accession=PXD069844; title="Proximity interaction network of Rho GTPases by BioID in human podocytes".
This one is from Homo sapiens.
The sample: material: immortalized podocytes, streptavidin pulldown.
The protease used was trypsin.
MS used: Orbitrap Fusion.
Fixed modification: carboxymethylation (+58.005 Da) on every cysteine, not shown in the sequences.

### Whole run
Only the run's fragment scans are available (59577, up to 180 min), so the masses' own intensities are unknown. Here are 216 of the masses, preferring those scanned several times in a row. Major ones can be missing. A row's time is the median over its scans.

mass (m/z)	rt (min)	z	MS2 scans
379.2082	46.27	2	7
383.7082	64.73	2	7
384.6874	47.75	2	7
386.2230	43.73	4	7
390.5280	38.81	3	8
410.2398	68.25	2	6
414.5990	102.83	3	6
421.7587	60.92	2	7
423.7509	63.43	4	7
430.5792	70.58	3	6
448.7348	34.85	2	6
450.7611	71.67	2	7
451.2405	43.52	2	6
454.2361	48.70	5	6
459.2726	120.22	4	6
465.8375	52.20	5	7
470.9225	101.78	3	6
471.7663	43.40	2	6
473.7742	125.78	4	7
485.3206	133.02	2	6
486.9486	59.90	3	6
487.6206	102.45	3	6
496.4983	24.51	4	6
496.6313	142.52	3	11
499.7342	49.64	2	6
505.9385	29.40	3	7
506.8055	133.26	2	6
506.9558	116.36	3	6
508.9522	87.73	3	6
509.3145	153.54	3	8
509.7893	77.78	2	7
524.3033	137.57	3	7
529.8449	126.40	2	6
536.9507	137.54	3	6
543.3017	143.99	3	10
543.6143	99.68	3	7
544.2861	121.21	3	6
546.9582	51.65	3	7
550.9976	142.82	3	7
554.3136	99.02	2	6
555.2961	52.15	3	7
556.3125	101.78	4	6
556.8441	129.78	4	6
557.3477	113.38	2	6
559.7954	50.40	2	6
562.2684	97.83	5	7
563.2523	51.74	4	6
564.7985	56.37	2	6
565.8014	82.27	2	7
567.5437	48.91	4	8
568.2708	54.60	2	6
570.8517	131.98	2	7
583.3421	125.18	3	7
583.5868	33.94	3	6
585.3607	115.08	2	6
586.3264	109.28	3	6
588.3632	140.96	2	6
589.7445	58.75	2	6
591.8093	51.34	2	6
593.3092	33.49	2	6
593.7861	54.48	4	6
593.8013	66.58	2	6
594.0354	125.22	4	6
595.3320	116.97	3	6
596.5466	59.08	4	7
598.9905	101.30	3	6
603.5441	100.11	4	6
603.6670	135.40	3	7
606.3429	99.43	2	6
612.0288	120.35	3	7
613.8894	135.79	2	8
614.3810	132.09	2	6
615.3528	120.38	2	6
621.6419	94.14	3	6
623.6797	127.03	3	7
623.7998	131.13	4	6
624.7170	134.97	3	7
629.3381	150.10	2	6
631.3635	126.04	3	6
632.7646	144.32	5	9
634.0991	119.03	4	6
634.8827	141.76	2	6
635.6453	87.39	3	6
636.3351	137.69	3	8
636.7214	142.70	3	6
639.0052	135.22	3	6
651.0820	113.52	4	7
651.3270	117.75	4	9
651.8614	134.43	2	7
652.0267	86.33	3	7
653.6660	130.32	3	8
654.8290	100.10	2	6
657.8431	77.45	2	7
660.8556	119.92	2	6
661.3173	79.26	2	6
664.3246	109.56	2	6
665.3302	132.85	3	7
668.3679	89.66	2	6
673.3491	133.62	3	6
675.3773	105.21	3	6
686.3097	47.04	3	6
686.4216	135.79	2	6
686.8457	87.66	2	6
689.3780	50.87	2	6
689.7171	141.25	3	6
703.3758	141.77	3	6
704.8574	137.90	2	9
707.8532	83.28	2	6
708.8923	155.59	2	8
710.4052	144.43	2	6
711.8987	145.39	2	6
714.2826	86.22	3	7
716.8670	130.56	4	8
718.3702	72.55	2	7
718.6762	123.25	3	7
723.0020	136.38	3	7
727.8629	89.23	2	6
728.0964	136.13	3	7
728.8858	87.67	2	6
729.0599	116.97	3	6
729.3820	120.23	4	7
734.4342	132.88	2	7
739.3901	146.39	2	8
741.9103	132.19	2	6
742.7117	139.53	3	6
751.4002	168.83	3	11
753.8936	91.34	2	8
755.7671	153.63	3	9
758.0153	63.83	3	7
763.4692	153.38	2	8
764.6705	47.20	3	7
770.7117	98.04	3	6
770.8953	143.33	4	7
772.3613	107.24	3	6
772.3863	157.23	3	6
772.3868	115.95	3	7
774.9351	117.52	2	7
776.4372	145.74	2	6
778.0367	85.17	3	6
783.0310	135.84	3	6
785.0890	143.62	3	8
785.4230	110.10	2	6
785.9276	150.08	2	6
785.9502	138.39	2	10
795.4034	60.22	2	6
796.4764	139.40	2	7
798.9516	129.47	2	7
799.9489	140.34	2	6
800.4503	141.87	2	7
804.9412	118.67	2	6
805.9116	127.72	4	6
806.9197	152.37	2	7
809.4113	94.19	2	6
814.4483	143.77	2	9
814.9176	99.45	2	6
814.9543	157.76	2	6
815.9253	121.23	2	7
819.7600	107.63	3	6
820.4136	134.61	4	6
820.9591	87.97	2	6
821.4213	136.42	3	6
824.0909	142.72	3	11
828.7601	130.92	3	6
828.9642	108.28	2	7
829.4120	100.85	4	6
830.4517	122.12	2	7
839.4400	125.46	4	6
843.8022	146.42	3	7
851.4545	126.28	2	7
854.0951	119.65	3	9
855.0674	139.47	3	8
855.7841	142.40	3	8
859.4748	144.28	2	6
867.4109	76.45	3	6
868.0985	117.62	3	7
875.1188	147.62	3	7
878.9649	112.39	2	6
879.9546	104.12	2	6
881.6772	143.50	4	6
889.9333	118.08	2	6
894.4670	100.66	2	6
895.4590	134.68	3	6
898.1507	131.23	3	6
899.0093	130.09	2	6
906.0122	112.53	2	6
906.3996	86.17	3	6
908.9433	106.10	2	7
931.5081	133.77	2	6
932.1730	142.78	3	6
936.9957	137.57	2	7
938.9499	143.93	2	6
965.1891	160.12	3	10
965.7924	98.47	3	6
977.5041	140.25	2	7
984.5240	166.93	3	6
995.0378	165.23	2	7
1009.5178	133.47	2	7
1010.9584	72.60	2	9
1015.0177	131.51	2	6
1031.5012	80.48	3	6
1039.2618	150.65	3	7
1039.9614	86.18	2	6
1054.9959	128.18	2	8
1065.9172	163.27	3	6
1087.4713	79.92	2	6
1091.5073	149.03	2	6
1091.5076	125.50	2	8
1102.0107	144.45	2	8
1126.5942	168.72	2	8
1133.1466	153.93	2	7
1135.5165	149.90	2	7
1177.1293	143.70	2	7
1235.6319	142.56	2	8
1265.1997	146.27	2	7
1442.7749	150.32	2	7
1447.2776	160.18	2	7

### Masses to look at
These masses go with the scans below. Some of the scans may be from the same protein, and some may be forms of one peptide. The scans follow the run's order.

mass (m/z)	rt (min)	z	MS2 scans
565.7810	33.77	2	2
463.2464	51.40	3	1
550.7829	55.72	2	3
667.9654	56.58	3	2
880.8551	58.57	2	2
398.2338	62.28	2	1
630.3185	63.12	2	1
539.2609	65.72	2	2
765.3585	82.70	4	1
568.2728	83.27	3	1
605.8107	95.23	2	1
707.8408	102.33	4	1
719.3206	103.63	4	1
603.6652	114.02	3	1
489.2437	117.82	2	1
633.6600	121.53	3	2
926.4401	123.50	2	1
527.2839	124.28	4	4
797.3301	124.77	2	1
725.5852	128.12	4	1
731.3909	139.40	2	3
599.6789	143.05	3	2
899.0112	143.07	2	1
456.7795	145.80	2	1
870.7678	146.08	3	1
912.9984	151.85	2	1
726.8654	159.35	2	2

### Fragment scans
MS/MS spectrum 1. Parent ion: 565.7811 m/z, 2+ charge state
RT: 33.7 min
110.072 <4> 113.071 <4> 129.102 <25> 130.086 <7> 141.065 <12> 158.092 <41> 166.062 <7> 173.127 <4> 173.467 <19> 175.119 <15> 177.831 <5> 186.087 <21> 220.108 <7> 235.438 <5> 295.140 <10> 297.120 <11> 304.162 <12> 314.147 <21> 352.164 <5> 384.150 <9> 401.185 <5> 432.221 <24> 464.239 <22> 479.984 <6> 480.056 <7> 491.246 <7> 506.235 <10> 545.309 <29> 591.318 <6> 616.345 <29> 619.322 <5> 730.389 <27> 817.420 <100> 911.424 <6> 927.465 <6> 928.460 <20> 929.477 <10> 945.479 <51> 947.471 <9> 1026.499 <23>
Leading candidate: NAQSNALQER
Confidence in the match: secure
Alternative assignments: none in contention
From: Cation-independent mannose-6-phosphate receptor (IGF2R, P11717)
Peak identities: a2 158.092, y1 175.119, b2 186.087, b3-NH3 297.120, y2 304.162, b3 314.147, b4-NH3 384.150, b4 401.185, y3 432.221, y8-H2O 2+ 464.239, y4 545.309, y5 616.345, y6 730.389, y7 817.420, y8-H2O 927.465, y8-NH3 928.460, y8 945.479

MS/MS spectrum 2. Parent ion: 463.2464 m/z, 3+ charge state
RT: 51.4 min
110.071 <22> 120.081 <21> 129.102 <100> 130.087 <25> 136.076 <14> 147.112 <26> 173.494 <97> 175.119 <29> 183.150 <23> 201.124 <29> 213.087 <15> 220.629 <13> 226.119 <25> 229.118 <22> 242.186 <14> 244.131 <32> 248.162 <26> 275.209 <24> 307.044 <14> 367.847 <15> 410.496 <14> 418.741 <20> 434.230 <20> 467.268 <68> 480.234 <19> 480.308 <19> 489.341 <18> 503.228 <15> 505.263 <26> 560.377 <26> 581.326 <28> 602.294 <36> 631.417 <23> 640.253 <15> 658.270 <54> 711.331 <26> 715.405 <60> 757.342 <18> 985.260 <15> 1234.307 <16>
Leading candidate: KVCNVAPIAGETK
Confidence in the match: secure
Alternative assignments: none in contention
From: Nucleolar GTP-binding protein 2 (GNL2, Q13823)
Peak identities: y1-H2O 129.102, y1-NH3 130.087, y1 147.112, y5-H2O 2+ 244.131, y2 248.162, y4 434.230, b4 503.228, y5 505.263, b5 602.294, y7 715.405

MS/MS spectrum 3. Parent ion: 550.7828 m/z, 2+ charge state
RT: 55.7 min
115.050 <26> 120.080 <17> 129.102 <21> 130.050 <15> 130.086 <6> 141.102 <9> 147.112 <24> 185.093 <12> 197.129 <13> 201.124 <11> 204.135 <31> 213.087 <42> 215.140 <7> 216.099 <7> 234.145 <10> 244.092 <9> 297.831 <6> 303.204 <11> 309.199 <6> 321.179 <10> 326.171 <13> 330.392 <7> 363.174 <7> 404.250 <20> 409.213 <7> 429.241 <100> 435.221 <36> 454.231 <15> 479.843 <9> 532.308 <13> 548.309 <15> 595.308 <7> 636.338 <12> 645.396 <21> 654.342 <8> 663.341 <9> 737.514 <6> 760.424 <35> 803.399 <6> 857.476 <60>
Leading candidate: GGEPDLQTVGK
Confidence in the match: secure
Alternative assignments: none in contention
From: Nucleolar GTP-binding protein 2 (GNL2, Q13823)
Peak identities: b2 115.050, y1-H2O 129.102, y1-NH3 130.086, y1 147.112, internal PD-CO 185.093, internal TV 201.124, y2 204.135, internal PD 213.087, a3 216.099, b3 244.092, y3 303.204, internal PDL 326.171, y4 404.250, y8 2+ 429.241, internal PDLQ 454.231, y5 532.308, y6 645.396, y7 760.424, y8 857.476

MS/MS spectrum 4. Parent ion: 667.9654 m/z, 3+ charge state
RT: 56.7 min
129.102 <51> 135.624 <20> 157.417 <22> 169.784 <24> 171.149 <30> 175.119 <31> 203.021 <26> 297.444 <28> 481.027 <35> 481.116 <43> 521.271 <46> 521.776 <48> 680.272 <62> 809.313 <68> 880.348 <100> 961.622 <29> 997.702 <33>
Leading candidate: IKADPDGPEAQAEACSGER
Confidence in the match: uncertain
Alternative assignments: none in contention
From: H/ACA ribonucleoprotein complex subunit 2 (NHP2, Q9NX24), if the peptide is right
Peak identities: y1 175.119, y6 680.272, y7 809.313, y8 880.348

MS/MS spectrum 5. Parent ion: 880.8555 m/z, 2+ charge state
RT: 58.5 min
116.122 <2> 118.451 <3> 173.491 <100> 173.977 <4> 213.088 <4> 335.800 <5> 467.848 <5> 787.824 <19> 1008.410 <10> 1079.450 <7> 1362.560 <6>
Leading candidate: ADPDGPEAQAEACSGER
Confidence in the match: probable
Alternative assignments: none in contention
From: H/ACA ribonucleoprotein complex subunit 2 (NHP2, Q9NX24)
Peak identities: y15 2+ 787.824, y9 1008.410, y10 1079.450, y13 1362.560

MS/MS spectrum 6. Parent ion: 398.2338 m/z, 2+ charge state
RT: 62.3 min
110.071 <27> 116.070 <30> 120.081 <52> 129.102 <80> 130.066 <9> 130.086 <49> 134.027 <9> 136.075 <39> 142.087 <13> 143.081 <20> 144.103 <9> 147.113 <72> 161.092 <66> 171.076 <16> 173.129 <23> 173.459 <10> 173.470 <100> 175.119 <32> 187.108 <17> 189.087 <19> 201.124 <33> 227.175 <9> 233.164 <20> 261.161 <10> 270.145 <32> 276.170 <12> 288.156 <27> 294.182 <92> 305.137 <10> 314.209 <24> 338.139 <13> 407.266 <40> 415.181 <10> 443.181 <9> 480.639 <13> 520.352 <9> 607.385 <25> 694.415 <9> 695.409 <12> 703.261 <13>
Leading candidate: TSSIIFK
Confidence in the match: secure
Alternative assignments: none in contention
From: Cation-independent mannose-6-phosphate receptor (IGF2R, P11717)
Peak identities: immonium F 120.081, y1-H2O 129.102, y1-NH3 130.086, y1 147.113, a2 161.092, b2-H2O 171.076, internal SI-CO 173.129, b2 189.087, internal SI 201.124, internal II 227.175, internal IF-CO 233.164, internal IF 261.161, internal SSI-H2O 270.145, y2-H2O 276.170, internal SSI 288.156, y2 294.182, internal SII 314.209, y3 407.266, y4 520.352, y5 607.385, y6 694.415

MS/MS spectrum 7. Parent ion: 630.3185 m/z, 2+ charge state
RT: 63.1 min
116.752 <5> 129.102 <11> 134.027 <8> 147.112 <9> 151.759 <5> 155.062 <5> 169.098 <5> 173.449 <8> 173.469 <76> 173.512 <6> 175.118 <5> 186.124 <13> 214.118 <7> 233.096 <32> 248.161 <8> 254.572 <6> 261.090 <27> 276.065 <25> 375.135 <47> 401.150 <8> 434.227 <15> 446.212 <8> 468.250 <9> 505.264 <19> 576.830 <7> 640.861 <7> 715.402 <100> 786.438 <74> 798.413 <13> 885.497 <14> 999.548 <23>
Against scan 2, this peptide measures about 128.09 Da lighter. The peaks in common include that scan's y1, y2, y4, y5 and y7. Moved by the same mass: scan 2's b4 to 375.135 (b3 here).
Leading candidate: VCNVAPIAGETK
Confidence in the match: secure
Alternative assignments: none in contention
From: Nucleolar GTP-binding protein 2 (GNL2, Q13823)
Peak identities: y1-H2O 129.102, y1 147.112, internal AP 169.098, internal NV-CO 186.124, internal NV 214.118, a2 233.096, y2 248.161, b2 261.090, internal CN 276.065, b3 375.135, y4 434.227, internal PIAGE 468.250, y5 505.264, y7 715.402, y8 786.438, y9 885.497, y10 999.548

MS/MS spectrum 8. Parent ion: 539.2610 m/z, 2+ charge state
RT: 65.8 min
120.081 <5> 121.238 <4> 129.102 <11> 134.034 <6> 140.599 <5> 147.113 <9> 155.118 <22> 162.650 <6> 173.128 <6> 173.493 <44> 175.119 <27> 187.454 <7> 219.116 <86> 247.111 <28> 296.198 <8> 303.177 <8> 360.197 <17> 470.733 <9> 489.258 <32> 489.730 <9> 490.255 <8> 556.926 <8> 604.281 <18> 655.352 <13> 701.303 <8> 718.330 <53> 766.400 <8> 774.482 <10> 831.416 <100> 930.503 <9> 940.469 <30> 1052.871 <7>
Leading candidate: M(+15.99)VLNDWQR
Confidence in the match: secure
Alternative assignments: none in contention
From: Nucleolar GTP-binding protein 2 (GNL2, Q13823)
Peak identities: y1 175.119, a2 219.116, b2 247.111, b3-CH4SO 296.198, y2 303.177, b3 360.197, y3 489.258, y4 604.281, y5-NH3 701.303, y5 718.330, y6 831.416

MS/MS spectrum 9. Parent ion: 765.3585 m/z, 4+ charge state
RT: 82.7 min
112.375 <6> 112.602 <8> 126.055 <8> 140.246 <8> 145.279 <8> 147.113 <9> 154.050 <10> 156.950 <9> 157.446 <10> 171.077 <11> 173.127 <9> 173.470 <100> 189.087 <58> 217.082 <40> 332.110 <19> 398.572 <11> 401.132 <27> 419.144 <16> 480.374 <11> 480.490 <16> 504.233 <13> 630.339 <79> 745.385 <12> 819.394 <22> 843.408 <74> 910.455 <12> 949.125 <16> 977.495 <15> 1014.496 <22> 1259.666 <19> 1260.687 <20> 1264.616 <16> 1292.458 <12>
Leading candidate: SEDSIAGSGVEHSTPDTEPGKEESWVSIK
Confidence in the match: probable
Alternative assignments: none in contention
From: A-kinase anchor protein 12 (AKAP12, Q02952)
Peak identities: y1 147.113, a2 189.087, b2 217.082, b3 332.110, b4-H2O 401.132, b4 419.144, y11 2+ 630.339, y13 2+ 745.385, y23 3+ 819.394, y8 977.495, y11 1259.666

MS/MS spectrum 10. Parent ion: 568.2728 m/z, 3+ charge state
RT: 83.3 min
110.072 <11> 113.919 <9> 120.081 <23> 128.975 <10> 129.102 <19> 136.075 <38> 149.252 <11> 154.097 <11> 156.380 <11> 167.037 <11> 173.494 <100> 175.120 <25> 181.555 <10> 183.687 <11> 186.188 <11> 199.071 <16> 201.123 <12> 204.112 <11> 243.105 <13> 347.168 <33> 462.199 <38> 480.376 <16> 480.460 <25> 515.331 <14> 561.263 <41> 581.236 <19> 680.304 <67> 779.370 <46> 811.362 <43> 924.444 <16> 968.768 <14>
Leading candidate: HQDEAVVLSYVN(+0.98)GDR
Confidence in the match: secure
Alternative assignments: none in contention
From: Cation-independent mannose-6-phosphate receptor (IGF2R, P11717)
Peak identities: immonium H 110.072, immonium Y 136.075, y1 175.120, internal LS 201.123, y3 347.168, y4 462.199, y5 561.263, b5 581.236, b6 680.304, b7 779.370, y7 811.362, y8 924.444

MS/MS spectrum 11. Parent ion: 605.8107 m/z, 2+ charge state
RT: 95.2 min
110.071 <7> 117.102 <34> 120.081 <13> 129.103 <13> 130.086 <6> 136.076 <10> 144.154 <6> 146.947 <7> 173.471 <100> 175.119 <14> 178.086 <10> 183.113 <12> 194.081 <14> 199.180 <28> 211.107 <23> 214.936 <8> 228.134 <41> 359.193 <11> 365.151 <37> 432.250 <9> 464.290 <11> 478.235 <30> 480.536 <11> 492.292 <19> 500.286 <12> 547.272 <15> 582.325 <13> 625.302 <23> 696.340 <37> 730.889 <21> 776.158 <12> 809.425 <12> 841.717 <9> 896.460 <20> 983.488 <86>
Leading candidate: VQSSIAFLCGK
Confidence in the match: secure
Alternative assignments: none in contention
From: Cation-independent mannose-6-phosphate receptor (IGF2R, P11717)
Peak identities: immonium F 120.081, y1-H2O 129.103, y1-NH3 130.086, b2-NH3 211.107, b2 228.134, internal SSIA 359.193, y3 365.151, y4 478.235, y10-H2O 2+ 547.272, y5 625.302, y6 696.340, y7 809.425, y8 896.460, y9 983.488

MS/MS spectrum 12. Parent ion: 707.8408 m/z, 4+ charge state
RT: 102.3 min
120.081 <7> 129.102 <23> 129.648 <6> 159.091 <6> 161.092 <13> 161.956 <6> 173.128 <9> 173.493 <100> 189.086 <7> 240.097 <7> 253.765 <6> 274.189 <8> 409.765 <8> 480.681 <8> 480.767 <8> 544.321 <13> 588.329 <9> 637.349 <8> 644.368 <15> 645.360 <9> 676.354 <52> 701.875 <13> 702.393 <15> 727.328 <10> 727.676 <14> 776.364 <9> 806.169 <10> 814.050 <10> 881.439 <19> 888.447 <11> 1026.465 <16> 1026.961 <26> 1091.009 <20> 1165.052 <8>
Leading candidate: TSSIIFKCDEDEDIGRPQVFSEVR
Confidence in the match: probable
Alternative assignments: none in contention
From: Cation-independent mannose-6-phosphate receptor (IGF2R, P11717)
Peak identities: immonium F 120.081, a2 161.092, b2 189.086, y2 274.189, y11 2+ 644.368, y12 2+ 701.875, y18 3+ 727.328, y19 3+ 776.364, y20 3+ 814.050, y15 2+ 888.447, y17 2+ 1026.465, y17 2+ isotope 1026.961

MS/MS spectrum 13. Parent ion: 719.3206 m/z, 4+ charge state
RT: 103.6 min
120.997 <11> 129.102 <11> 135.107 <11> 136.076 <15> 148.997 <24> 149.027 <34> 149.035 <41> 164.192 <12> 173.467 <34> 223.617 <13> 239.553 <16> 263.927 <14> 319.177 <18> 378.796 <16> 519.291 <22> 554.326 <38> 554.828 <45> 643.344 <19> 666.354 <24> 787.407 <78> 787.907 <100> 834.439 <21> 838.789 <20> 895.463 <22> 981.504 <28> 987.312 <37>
Leading candidate: SNEHDDCQVTNPSTGHLFDLSSLSGR
Confidence in the match: uncertain
Alternative assignments: none in contention
From: Cation-independent mannose-6-phosphate receptor (IGF2R, P11717), if the peptide is right
Peak identities: y3 319.177, y5 519.291, y15 2+ 787.407, y15 2+ isotope 787.907, y8 834.439, y9 981.504, b8 987.312

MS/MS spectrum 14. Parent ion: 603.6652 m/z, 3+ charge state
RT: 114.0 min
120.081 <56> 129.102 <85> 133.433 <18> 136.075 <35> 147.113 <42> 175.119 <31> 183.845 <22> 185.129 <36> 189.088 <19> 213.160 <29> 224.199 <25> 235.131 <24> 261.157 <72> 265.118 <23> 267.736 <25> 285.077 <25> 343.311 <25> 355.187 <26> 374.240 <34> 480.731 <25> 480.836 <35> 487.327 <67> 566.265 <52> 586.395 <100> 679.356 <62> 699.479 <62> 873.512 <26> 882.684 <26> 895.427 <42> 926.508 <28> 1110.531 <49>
Leading candidate: KYCILTDSQLVLLNK
Confidence in the match: secure
Alternative assignments: none in contention
From: Isoform 2 of Ras GTPase-activating protein nGAP (RASAL2, Q9UJF2-2)
Peak identities: y1-H2O 129.102, immonium Y 136.075, y1 147.113, internal LV 213.160, y2 261.157, y3 374.240, y4 487.327, b4 566.265, y5 586.395, b5 679.356, y6 699.479, b7 895.427, b9 1110.531

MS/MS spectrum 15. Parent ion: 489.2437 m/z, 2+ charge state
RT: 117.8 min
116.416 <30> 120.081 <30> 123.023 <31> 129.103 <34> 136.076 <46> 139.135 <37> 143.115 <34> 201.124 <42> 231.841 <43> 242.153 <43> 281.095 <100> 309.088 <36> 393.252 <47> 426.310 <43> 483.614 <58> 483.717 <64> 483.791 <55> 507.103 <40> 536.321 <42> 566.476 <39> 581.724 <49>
Leading candidate: CFYIFVK
Confidence in the match: favoured
Alternative assignments: none in contention
From: Schlafen family member 11 (SLFN11, Q7Z7L1) (or a close relative), if the peptide is right
Peak identities: immonium F 120.081, y1-H2O 129.103, immonium Y 136.076, a2 281.095, b2 309.088, y3 393.252

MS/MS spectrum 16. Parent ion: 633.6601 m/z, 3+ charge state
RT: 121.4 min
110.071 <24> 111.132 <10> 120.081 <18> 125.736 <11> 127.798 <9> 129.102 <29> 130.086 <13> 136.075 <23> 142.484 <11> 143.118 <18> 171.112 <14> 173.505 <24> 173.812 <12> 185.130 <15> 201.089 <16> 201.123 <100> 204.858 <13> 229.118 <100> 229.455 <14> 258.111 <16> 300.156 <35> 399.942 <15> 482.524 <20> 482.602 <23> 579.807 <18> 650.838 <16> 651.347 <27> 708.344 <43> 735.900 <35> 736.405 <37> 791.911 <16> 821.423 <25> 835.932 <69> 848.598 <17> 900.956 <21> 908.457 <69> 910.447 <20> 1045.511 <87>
Leading candidate: VEAEGLAALHSLTACLSR
Confidence in the match: secure
Alternative assignments: none in contention
From: MMS19 nucleotide excision repair protein homolog (MMS19, Q96T76)
Peak identities: immonium H 110.071, internal GL-CO 143.118, internal GL 171.112, internal LA 185.130, internal EA 201.089, a2 201.123, b2 229.118, internal AEG 258.111, b3 300.156, y10 2+ 579.807, y12 2+ 650.838, y6 708.344, y14 2+ 735.900, y14 2+ isotope 736.405, y15-NH3 2+ 791.911, y7 821.423, y16 2+ 835.932, y8 908.457, y9 1045.511

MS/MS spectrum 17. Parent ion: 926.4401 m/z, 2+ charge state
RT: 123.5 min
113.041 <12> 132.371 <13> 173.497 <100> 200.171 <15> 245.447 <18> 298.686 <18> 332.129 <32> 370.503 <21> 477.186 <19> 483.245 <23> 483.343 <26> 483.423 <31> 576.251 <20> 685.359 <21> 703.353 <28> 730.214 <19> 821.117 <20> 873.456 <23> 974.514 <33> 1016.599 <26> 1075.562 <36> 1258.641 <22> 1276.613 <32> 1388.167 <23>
Leading candidate: AVCMLSNTTAVAEAWAR
Confidence in the match: probable
Alternative assignments: none in contention
From: Tubulin alpha-1C chain (TUBA1C, Q9BQE3)
Peak identities: b3 332.129, b5 576.251, y6 703.353, y8 873.456, y9 974.514, y10 1075.562, y12-H2O 1258.641, y12 1276.613

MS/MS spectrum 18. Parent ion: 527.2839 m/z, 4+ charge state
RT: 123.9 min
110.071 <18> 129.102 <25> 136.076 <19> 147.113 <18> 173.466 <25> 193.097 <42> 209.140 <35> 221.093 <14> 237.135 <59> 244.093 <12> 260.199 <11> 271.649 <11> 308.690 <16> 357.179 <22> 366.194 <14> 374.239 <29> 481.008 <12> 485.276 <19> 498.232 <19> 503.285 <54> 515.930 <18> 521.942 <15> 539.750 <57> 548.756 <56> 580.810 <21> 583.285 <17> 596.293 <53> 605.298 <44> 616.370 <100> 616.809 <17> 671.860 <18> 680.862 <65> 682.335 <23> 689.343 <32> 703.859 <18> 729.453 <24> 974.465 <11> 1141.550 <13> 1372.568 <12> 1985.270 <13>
Leading candidate: HVFWGSGSHTLPALLENLK
Confidence in the match: secure
Alternative assignments: none in contention
From: Transferrin receptor protein 1 (TFRC, P02786)
Peak identities: immonium H 110.071, y1-H2O 129.102, y1 147.113, a2 209.140, b2 237.135, internal EN 244.093, y2 260.199, y5 2+ 308.690, internal LEN 357.179, b3-H2O 366.194, y3 374.239, y4-H2O 485.276, b9 2+ 498.232, y4 503.285, b10-H2O 2+ 539.750, b10 2+ 548.756, b11-H2O 2+ 596.293, b11 2+ 605.298, y5 616.370, b13 2+ 689.343, y6 729.453

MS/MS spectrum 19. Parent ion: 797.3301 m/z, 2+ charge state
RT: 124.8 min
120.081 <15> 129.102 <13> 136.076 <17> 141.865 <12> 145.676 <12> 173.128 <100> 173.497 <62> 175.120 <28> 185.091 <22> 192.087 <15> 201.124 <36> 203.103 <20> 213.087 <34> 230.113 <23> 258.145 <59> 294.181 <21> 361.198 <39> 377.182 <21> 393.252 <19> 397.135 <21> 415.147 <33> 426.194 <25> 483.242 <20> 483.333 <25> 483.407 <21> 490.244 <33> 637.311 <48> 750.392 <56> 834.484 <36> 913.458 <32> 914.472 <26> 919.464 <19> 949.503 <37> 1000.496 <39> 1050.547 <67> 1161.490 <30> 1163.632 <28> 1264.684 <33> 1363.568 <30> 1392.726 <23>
Leading candidate: ETSDCSYLFEWR
Confidence in the match: secure
Alternative assignments: none in contention
From: Cation-independent mannose-6-phosphate receptor (IGF2R, P11717)
Peak identities: immonium F 120.081, immonium Y 136.076, y1 175.120, a2 203.103, b2-H2O 213.087, y2 361.198, b4-H2O 415.147, y3 490.244, y4 637.311, y5 750.392, y6 913.458, y7 1000.496, y8 1161.490, y10 1363.568
Further peaks fit a co-eluting peptide: SIGATLTDVQDVVFK (2+, m/z 796.93): b2 201.124, b3 258.145, y2 294.181, y3 393.252, y8 949.503, y9 1050.547, y10 1163.632, y11 1264.684

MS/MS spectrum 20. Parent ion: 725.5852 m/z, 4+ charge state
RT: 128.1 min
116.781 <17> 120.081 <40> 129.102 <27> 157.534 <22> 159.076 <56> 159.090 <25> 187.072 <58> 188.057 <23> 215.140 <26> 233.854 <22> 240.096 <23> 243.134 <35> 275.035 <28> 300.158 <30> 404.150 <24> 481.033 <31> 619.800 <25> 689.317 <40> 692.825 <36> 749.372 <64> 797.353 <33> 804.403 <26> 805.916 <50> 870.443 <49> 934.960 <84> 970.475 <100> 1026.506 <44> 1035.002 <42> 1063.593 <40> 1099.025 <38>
Leading candidate: DALECLEQAEEIIQQEHSDKEEVR
Confidence in the match: probable
Alternative assignments: none in contention
From: Interferon-induced protein with tetratricopeptide repeats 5 (IFIT5, Q13325)
Peak identities: a2 159.076, b2 187.072, internal LE-CO 215.140, internal LE 243.134, b3 300.158, internal LEC 404.150, y10-H2O 2+ 619.800, y11 2+ 692.825, y12 2+ 749.372, y13 2+ 805.916, y14 2+ 870.443, y15 2+ 934.960, y16 2+ 970.475, y18 2+ 1099.025

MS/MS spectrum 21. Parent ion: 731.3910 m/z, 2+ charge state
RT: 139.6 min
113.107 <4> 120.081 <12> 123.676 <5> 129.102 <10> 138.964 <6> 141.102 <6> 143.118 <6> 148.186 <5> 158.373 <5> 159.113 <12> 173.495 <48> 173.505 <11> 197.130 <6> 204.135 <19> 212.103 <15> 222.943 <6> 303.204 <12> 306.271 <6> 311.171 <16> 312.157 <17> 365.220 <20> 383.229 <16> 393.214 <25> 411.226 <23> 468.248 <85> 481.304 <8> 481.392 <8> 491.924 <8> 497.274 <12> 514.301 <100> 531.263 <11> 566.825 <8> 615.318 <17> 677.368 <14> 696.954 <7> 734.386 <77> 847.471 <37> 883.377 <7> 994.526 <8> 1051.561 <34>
Leading candidate: (-17.03)-QISVGFIGYPNVGK
Confidence in the match: secure
Alternative assignments: none in contention
From: Nucleolar GTP-binding protein 2 (GNL2, Q13823)
Peak identities: immonium F 120.081, y1-H2O 129.102, a2 197.130, y2 204.135, internal PN 212.103, y3 303.204, internal PNV 311.171, b3 312.157, a4 383.229, b4-H2O 393.214, b4 411.226, b5 468.248, y5-NH3 497.274, y5 514.301, b6 615.318, y6 677.368, y7 734.386, y8 847.471, y10 1051.561

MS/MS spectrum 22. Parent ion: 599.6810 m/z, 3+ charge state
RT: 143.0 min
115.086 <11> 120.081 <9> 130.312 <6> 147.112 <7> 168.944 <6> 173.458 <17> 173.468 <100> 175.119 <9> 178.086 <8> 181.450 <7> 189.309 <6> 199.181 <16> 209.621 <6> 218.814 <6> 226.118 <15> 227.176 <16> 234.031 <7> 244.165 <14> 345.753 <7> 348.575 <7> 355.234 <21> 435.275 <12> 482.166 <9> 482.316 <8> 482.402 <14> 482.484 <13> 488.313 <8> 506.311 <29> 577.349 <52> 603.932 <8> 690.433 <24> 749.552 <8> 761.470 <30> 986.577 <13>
Leading candidate: LLQVVEEPQALAAFLR
Confidence in the match: secure
Alternative assignments: none in contention
From: Glutamate-rich WD repeat-containing protein 1 (GRWD1, Q9BQ67)
Peak identities: immonium F 120.081, y1 175.119, a2 199.181, internal PQ 226.118, b2 227.176, b3 355.234, y3 435.275, y4 506.311, y5 577.349, y6 690.433, y7 761.470, y9 986.577

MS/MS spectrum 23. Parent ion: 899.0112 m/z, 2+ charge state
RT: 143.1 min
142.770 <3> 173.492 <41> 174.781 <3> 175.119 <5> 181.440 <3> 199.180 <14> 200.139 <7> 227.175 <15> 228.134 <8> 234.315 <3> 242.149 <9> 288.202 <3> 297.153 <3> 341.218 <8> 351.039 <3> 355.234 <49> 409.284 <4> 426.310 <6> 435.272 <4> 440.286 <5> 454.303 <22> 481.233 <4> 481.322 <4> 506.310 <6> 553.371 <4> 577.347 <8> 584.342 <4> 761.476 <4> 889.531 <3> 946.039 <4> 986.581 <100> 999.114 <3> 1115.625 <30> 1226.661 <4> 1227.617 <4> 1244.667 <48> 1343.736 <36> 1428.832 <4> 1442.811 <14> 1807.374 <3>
The same neutral mass as scan 22, in a different charge state and at about the same time. Recurring here: that scan's b2, b3, y1, y3, y4, y5, y7 and y9.
Leading candidate: LLQVVEEPQALAAFLR
Confidence in the match: probable
Alternative assignments: none in contention
From: Glutamate-rich WD repeat-containing protein 1 (GRWD1, Q9BQ67)
Peak identities: y1 175.119, a2 199.180, internal QV-CO 200.139, b2 227.175, internal QV 228.134, internal LQ 242.149, y2 288.202, internal LQV 341.218, b3 355.234, a4 426.310, y3 435.272, internal LQVV 440.286, b4 454.303, y4 506.310, b5 553.371, y5 577.347, y7 761.476, y8 889.531, y9 986.581, y10 1115.625, y11-H2O 1226.661, y11 1244.667, y12 1343.736, y13 1442.811

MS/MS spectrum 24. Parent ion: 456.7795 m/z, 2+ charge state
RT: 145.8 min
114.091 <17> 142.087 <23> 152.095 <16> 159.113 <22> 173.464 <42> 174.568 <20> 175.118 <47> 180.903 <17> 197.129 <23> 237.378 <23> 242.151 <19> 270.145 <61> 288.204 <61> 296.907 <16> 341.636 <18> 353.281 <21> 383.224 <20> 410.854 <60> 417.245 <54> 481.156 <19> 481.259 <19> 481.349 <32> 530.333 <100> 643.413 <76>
Leading candidate: TLPAIELR
Confidence in the match: probable
Alternative assignments: none in contention
From: Transcription factor RelB (RELB, Q01201)
Peak identities: y1 175.118, b2-H2O 197.129, y2 288.204, b4 383.224, y3 417.245, y4 530.333

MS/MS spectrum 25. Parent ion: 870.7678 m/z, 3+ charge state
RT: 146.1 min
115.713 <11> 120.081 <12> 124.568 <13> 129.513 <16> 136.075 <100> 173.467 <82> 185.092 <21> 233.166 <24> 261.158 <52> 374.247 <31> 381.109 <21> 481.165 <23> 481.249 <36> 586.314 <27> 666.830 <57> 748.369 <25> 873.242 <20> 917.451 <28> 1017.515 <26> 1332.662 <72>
Leading candidate: IFLIDCPGVVYPSEDSETDIVLK
Confidence in the match: uncertain
Alternative assignments: none in contention
From: Nucleolar GTP-binding protein 2 (GNL2, Q13823), if the peptide is right
Peak identities: immonium F 120.081, immonium Y 136.075, internal PS 185.092, a2 233.166, b2 261.158, b3 374.247, y12 2+ 666.830, y13 2+ 748.369, b8 917.451, y12 1332.662

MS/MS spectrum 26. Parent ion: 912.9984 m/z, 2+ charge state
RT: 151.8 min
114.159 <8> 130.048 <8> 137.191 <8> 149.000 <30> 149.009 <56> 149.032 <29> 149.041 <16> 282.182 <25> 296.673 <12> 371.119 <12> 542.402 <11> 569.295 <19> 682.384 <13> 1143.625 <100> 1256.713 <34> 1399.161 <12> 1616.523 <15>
Leading candidate: TADPAILPNVLICLASR
Confidence in the match: uncertain
Alternative assignments: none in contention
From: Schlafen family member 11 (SLFN11, Q7Z7L1), if the peptide is right
Peak identities: internal PAI 282.182, b6 569.295, b7 682.384, y10 1143.625, y11 1256.713

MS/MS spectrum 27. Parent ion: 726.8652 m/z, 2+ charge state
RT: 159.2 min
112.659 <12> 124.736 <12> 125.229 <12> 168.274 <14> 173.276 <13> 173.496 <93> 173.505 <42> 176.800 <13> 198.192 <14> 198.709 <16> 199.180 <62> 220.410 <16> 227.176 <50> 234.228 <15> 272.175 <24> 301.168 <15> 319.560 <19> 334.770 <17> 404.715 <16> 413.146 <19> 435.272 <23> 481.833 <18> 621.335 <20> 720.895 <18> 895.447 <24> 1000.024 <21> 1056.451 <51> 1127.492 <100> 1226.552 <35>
Leading candidate: LLVACCLADIFR
Confidence in the match: secure
Alternative assignments: none in contention
From: Sister chromatid cohesion protein PDS5 homolog B (PDS5B, Q9NTI5) (or a close relative)
Peak identities: a2 199.180, b2 227.176, y3 435.272, y5 621.335, y7 895.447, y8 1056.451, y9 1127.492, y10 1226.552

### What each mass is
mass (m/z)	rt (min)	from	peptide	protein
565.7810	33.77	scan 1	NAQSNALQER	IGF2R
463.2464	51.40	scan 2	KVCNVAPIAGETK	GNL2
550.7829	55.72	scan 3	GGEPDLQTVGK	GNL2
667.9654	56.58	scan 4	IKADPDGPEAQAEACSGER (uncertain)	NHP2, if the peptide is right
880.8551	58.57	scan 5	ADPDGPEAQAEACSGER	NHP2
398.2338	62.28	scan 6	TSSIIFK	IGF2R
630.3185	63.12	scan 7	VCNVAPIAGETK	GNL2
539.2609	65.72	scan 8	M(+15.99)VLNDWQR	GNL2
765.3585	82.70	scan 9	SEDSIAGSGVEHSTPDTEPGKEESWVSIK	AKAP12
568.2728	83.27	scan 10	HQDEAVVLSYVN(+0.98)GDR	IGF2R
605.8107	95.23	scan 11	VQSSIAFLCGK	IGF2R
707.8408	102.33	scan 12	TSSIIFKCDEDEDIGRPQVFSEVR	IGF2R
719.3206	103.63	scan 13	SNEHDDCQVTNPSTGHLFDLSSLSGR (uncertain)	IGF2R, if the peptide is right
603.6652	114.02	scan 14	KYCILTDSQLVLLNK	RASAL2
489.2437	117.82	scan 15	CFYIFVK (uncertain)	SLFN11 (or a close relative), if the peptide is right
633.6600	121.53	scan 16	VEAEGLAALHSLTACLSR	MMS19
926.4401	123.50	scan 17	AVCMLSNTTAVAEAWAR	TUBA1C
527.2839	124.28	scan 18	HVFWGSGSHTLPALLENLK	TFRC
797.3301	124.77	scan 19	ETSDCSYLFEWR	IGF2R
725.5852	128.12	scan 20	DALECLEQAEEIIQQEHSDKEEVR	IFIT5
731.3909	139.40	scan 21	(-17.03)-QISVGFIGYPNVGK	GNL2
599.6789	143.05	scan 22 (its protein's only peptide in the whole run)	LLQVVEEPQALAAFLR	GRWD1 (rests on one peptide)
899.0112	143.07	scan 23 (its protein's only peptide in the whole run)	LLQVVEEPQALAAFLR	GRWD1 (rests on one peptide)
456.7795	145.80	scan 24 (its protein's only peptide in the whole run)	TLPAIELR	RELB (rests on one peptide)
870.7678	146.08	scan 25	IFLIDCPGVVYPSEDSETDIVLK (uncertain)	GNL2, if the peptide is right
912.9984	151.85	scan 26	TADPAILPNVLICLASR (uncertain)	SLFN11, if the peptide is right
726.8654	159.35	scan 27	LLVACCLADIFR	PDS5B (or a close relative)

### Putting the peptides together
- Scans 1, 6, 10, 11, 12 and 19: 6 peptides of Cation-independent mannose-6-phosphate receptor (IGF2R, P11717). These scans cover residues 126-136, 1345-1356, 1878-1892, 1950-1973 and 2437-2446 of its 2491 residues. Scan 13 may belong here too.
- Scans 2, 3, 7, 8 and 21: 5 peptides of Nucleolar GTP-binding protein 2 (GNL2, Q13823). These scans cover residues 310-323, 334-346 and 435-453 of its 731 residues. Scan 25 may belong here too.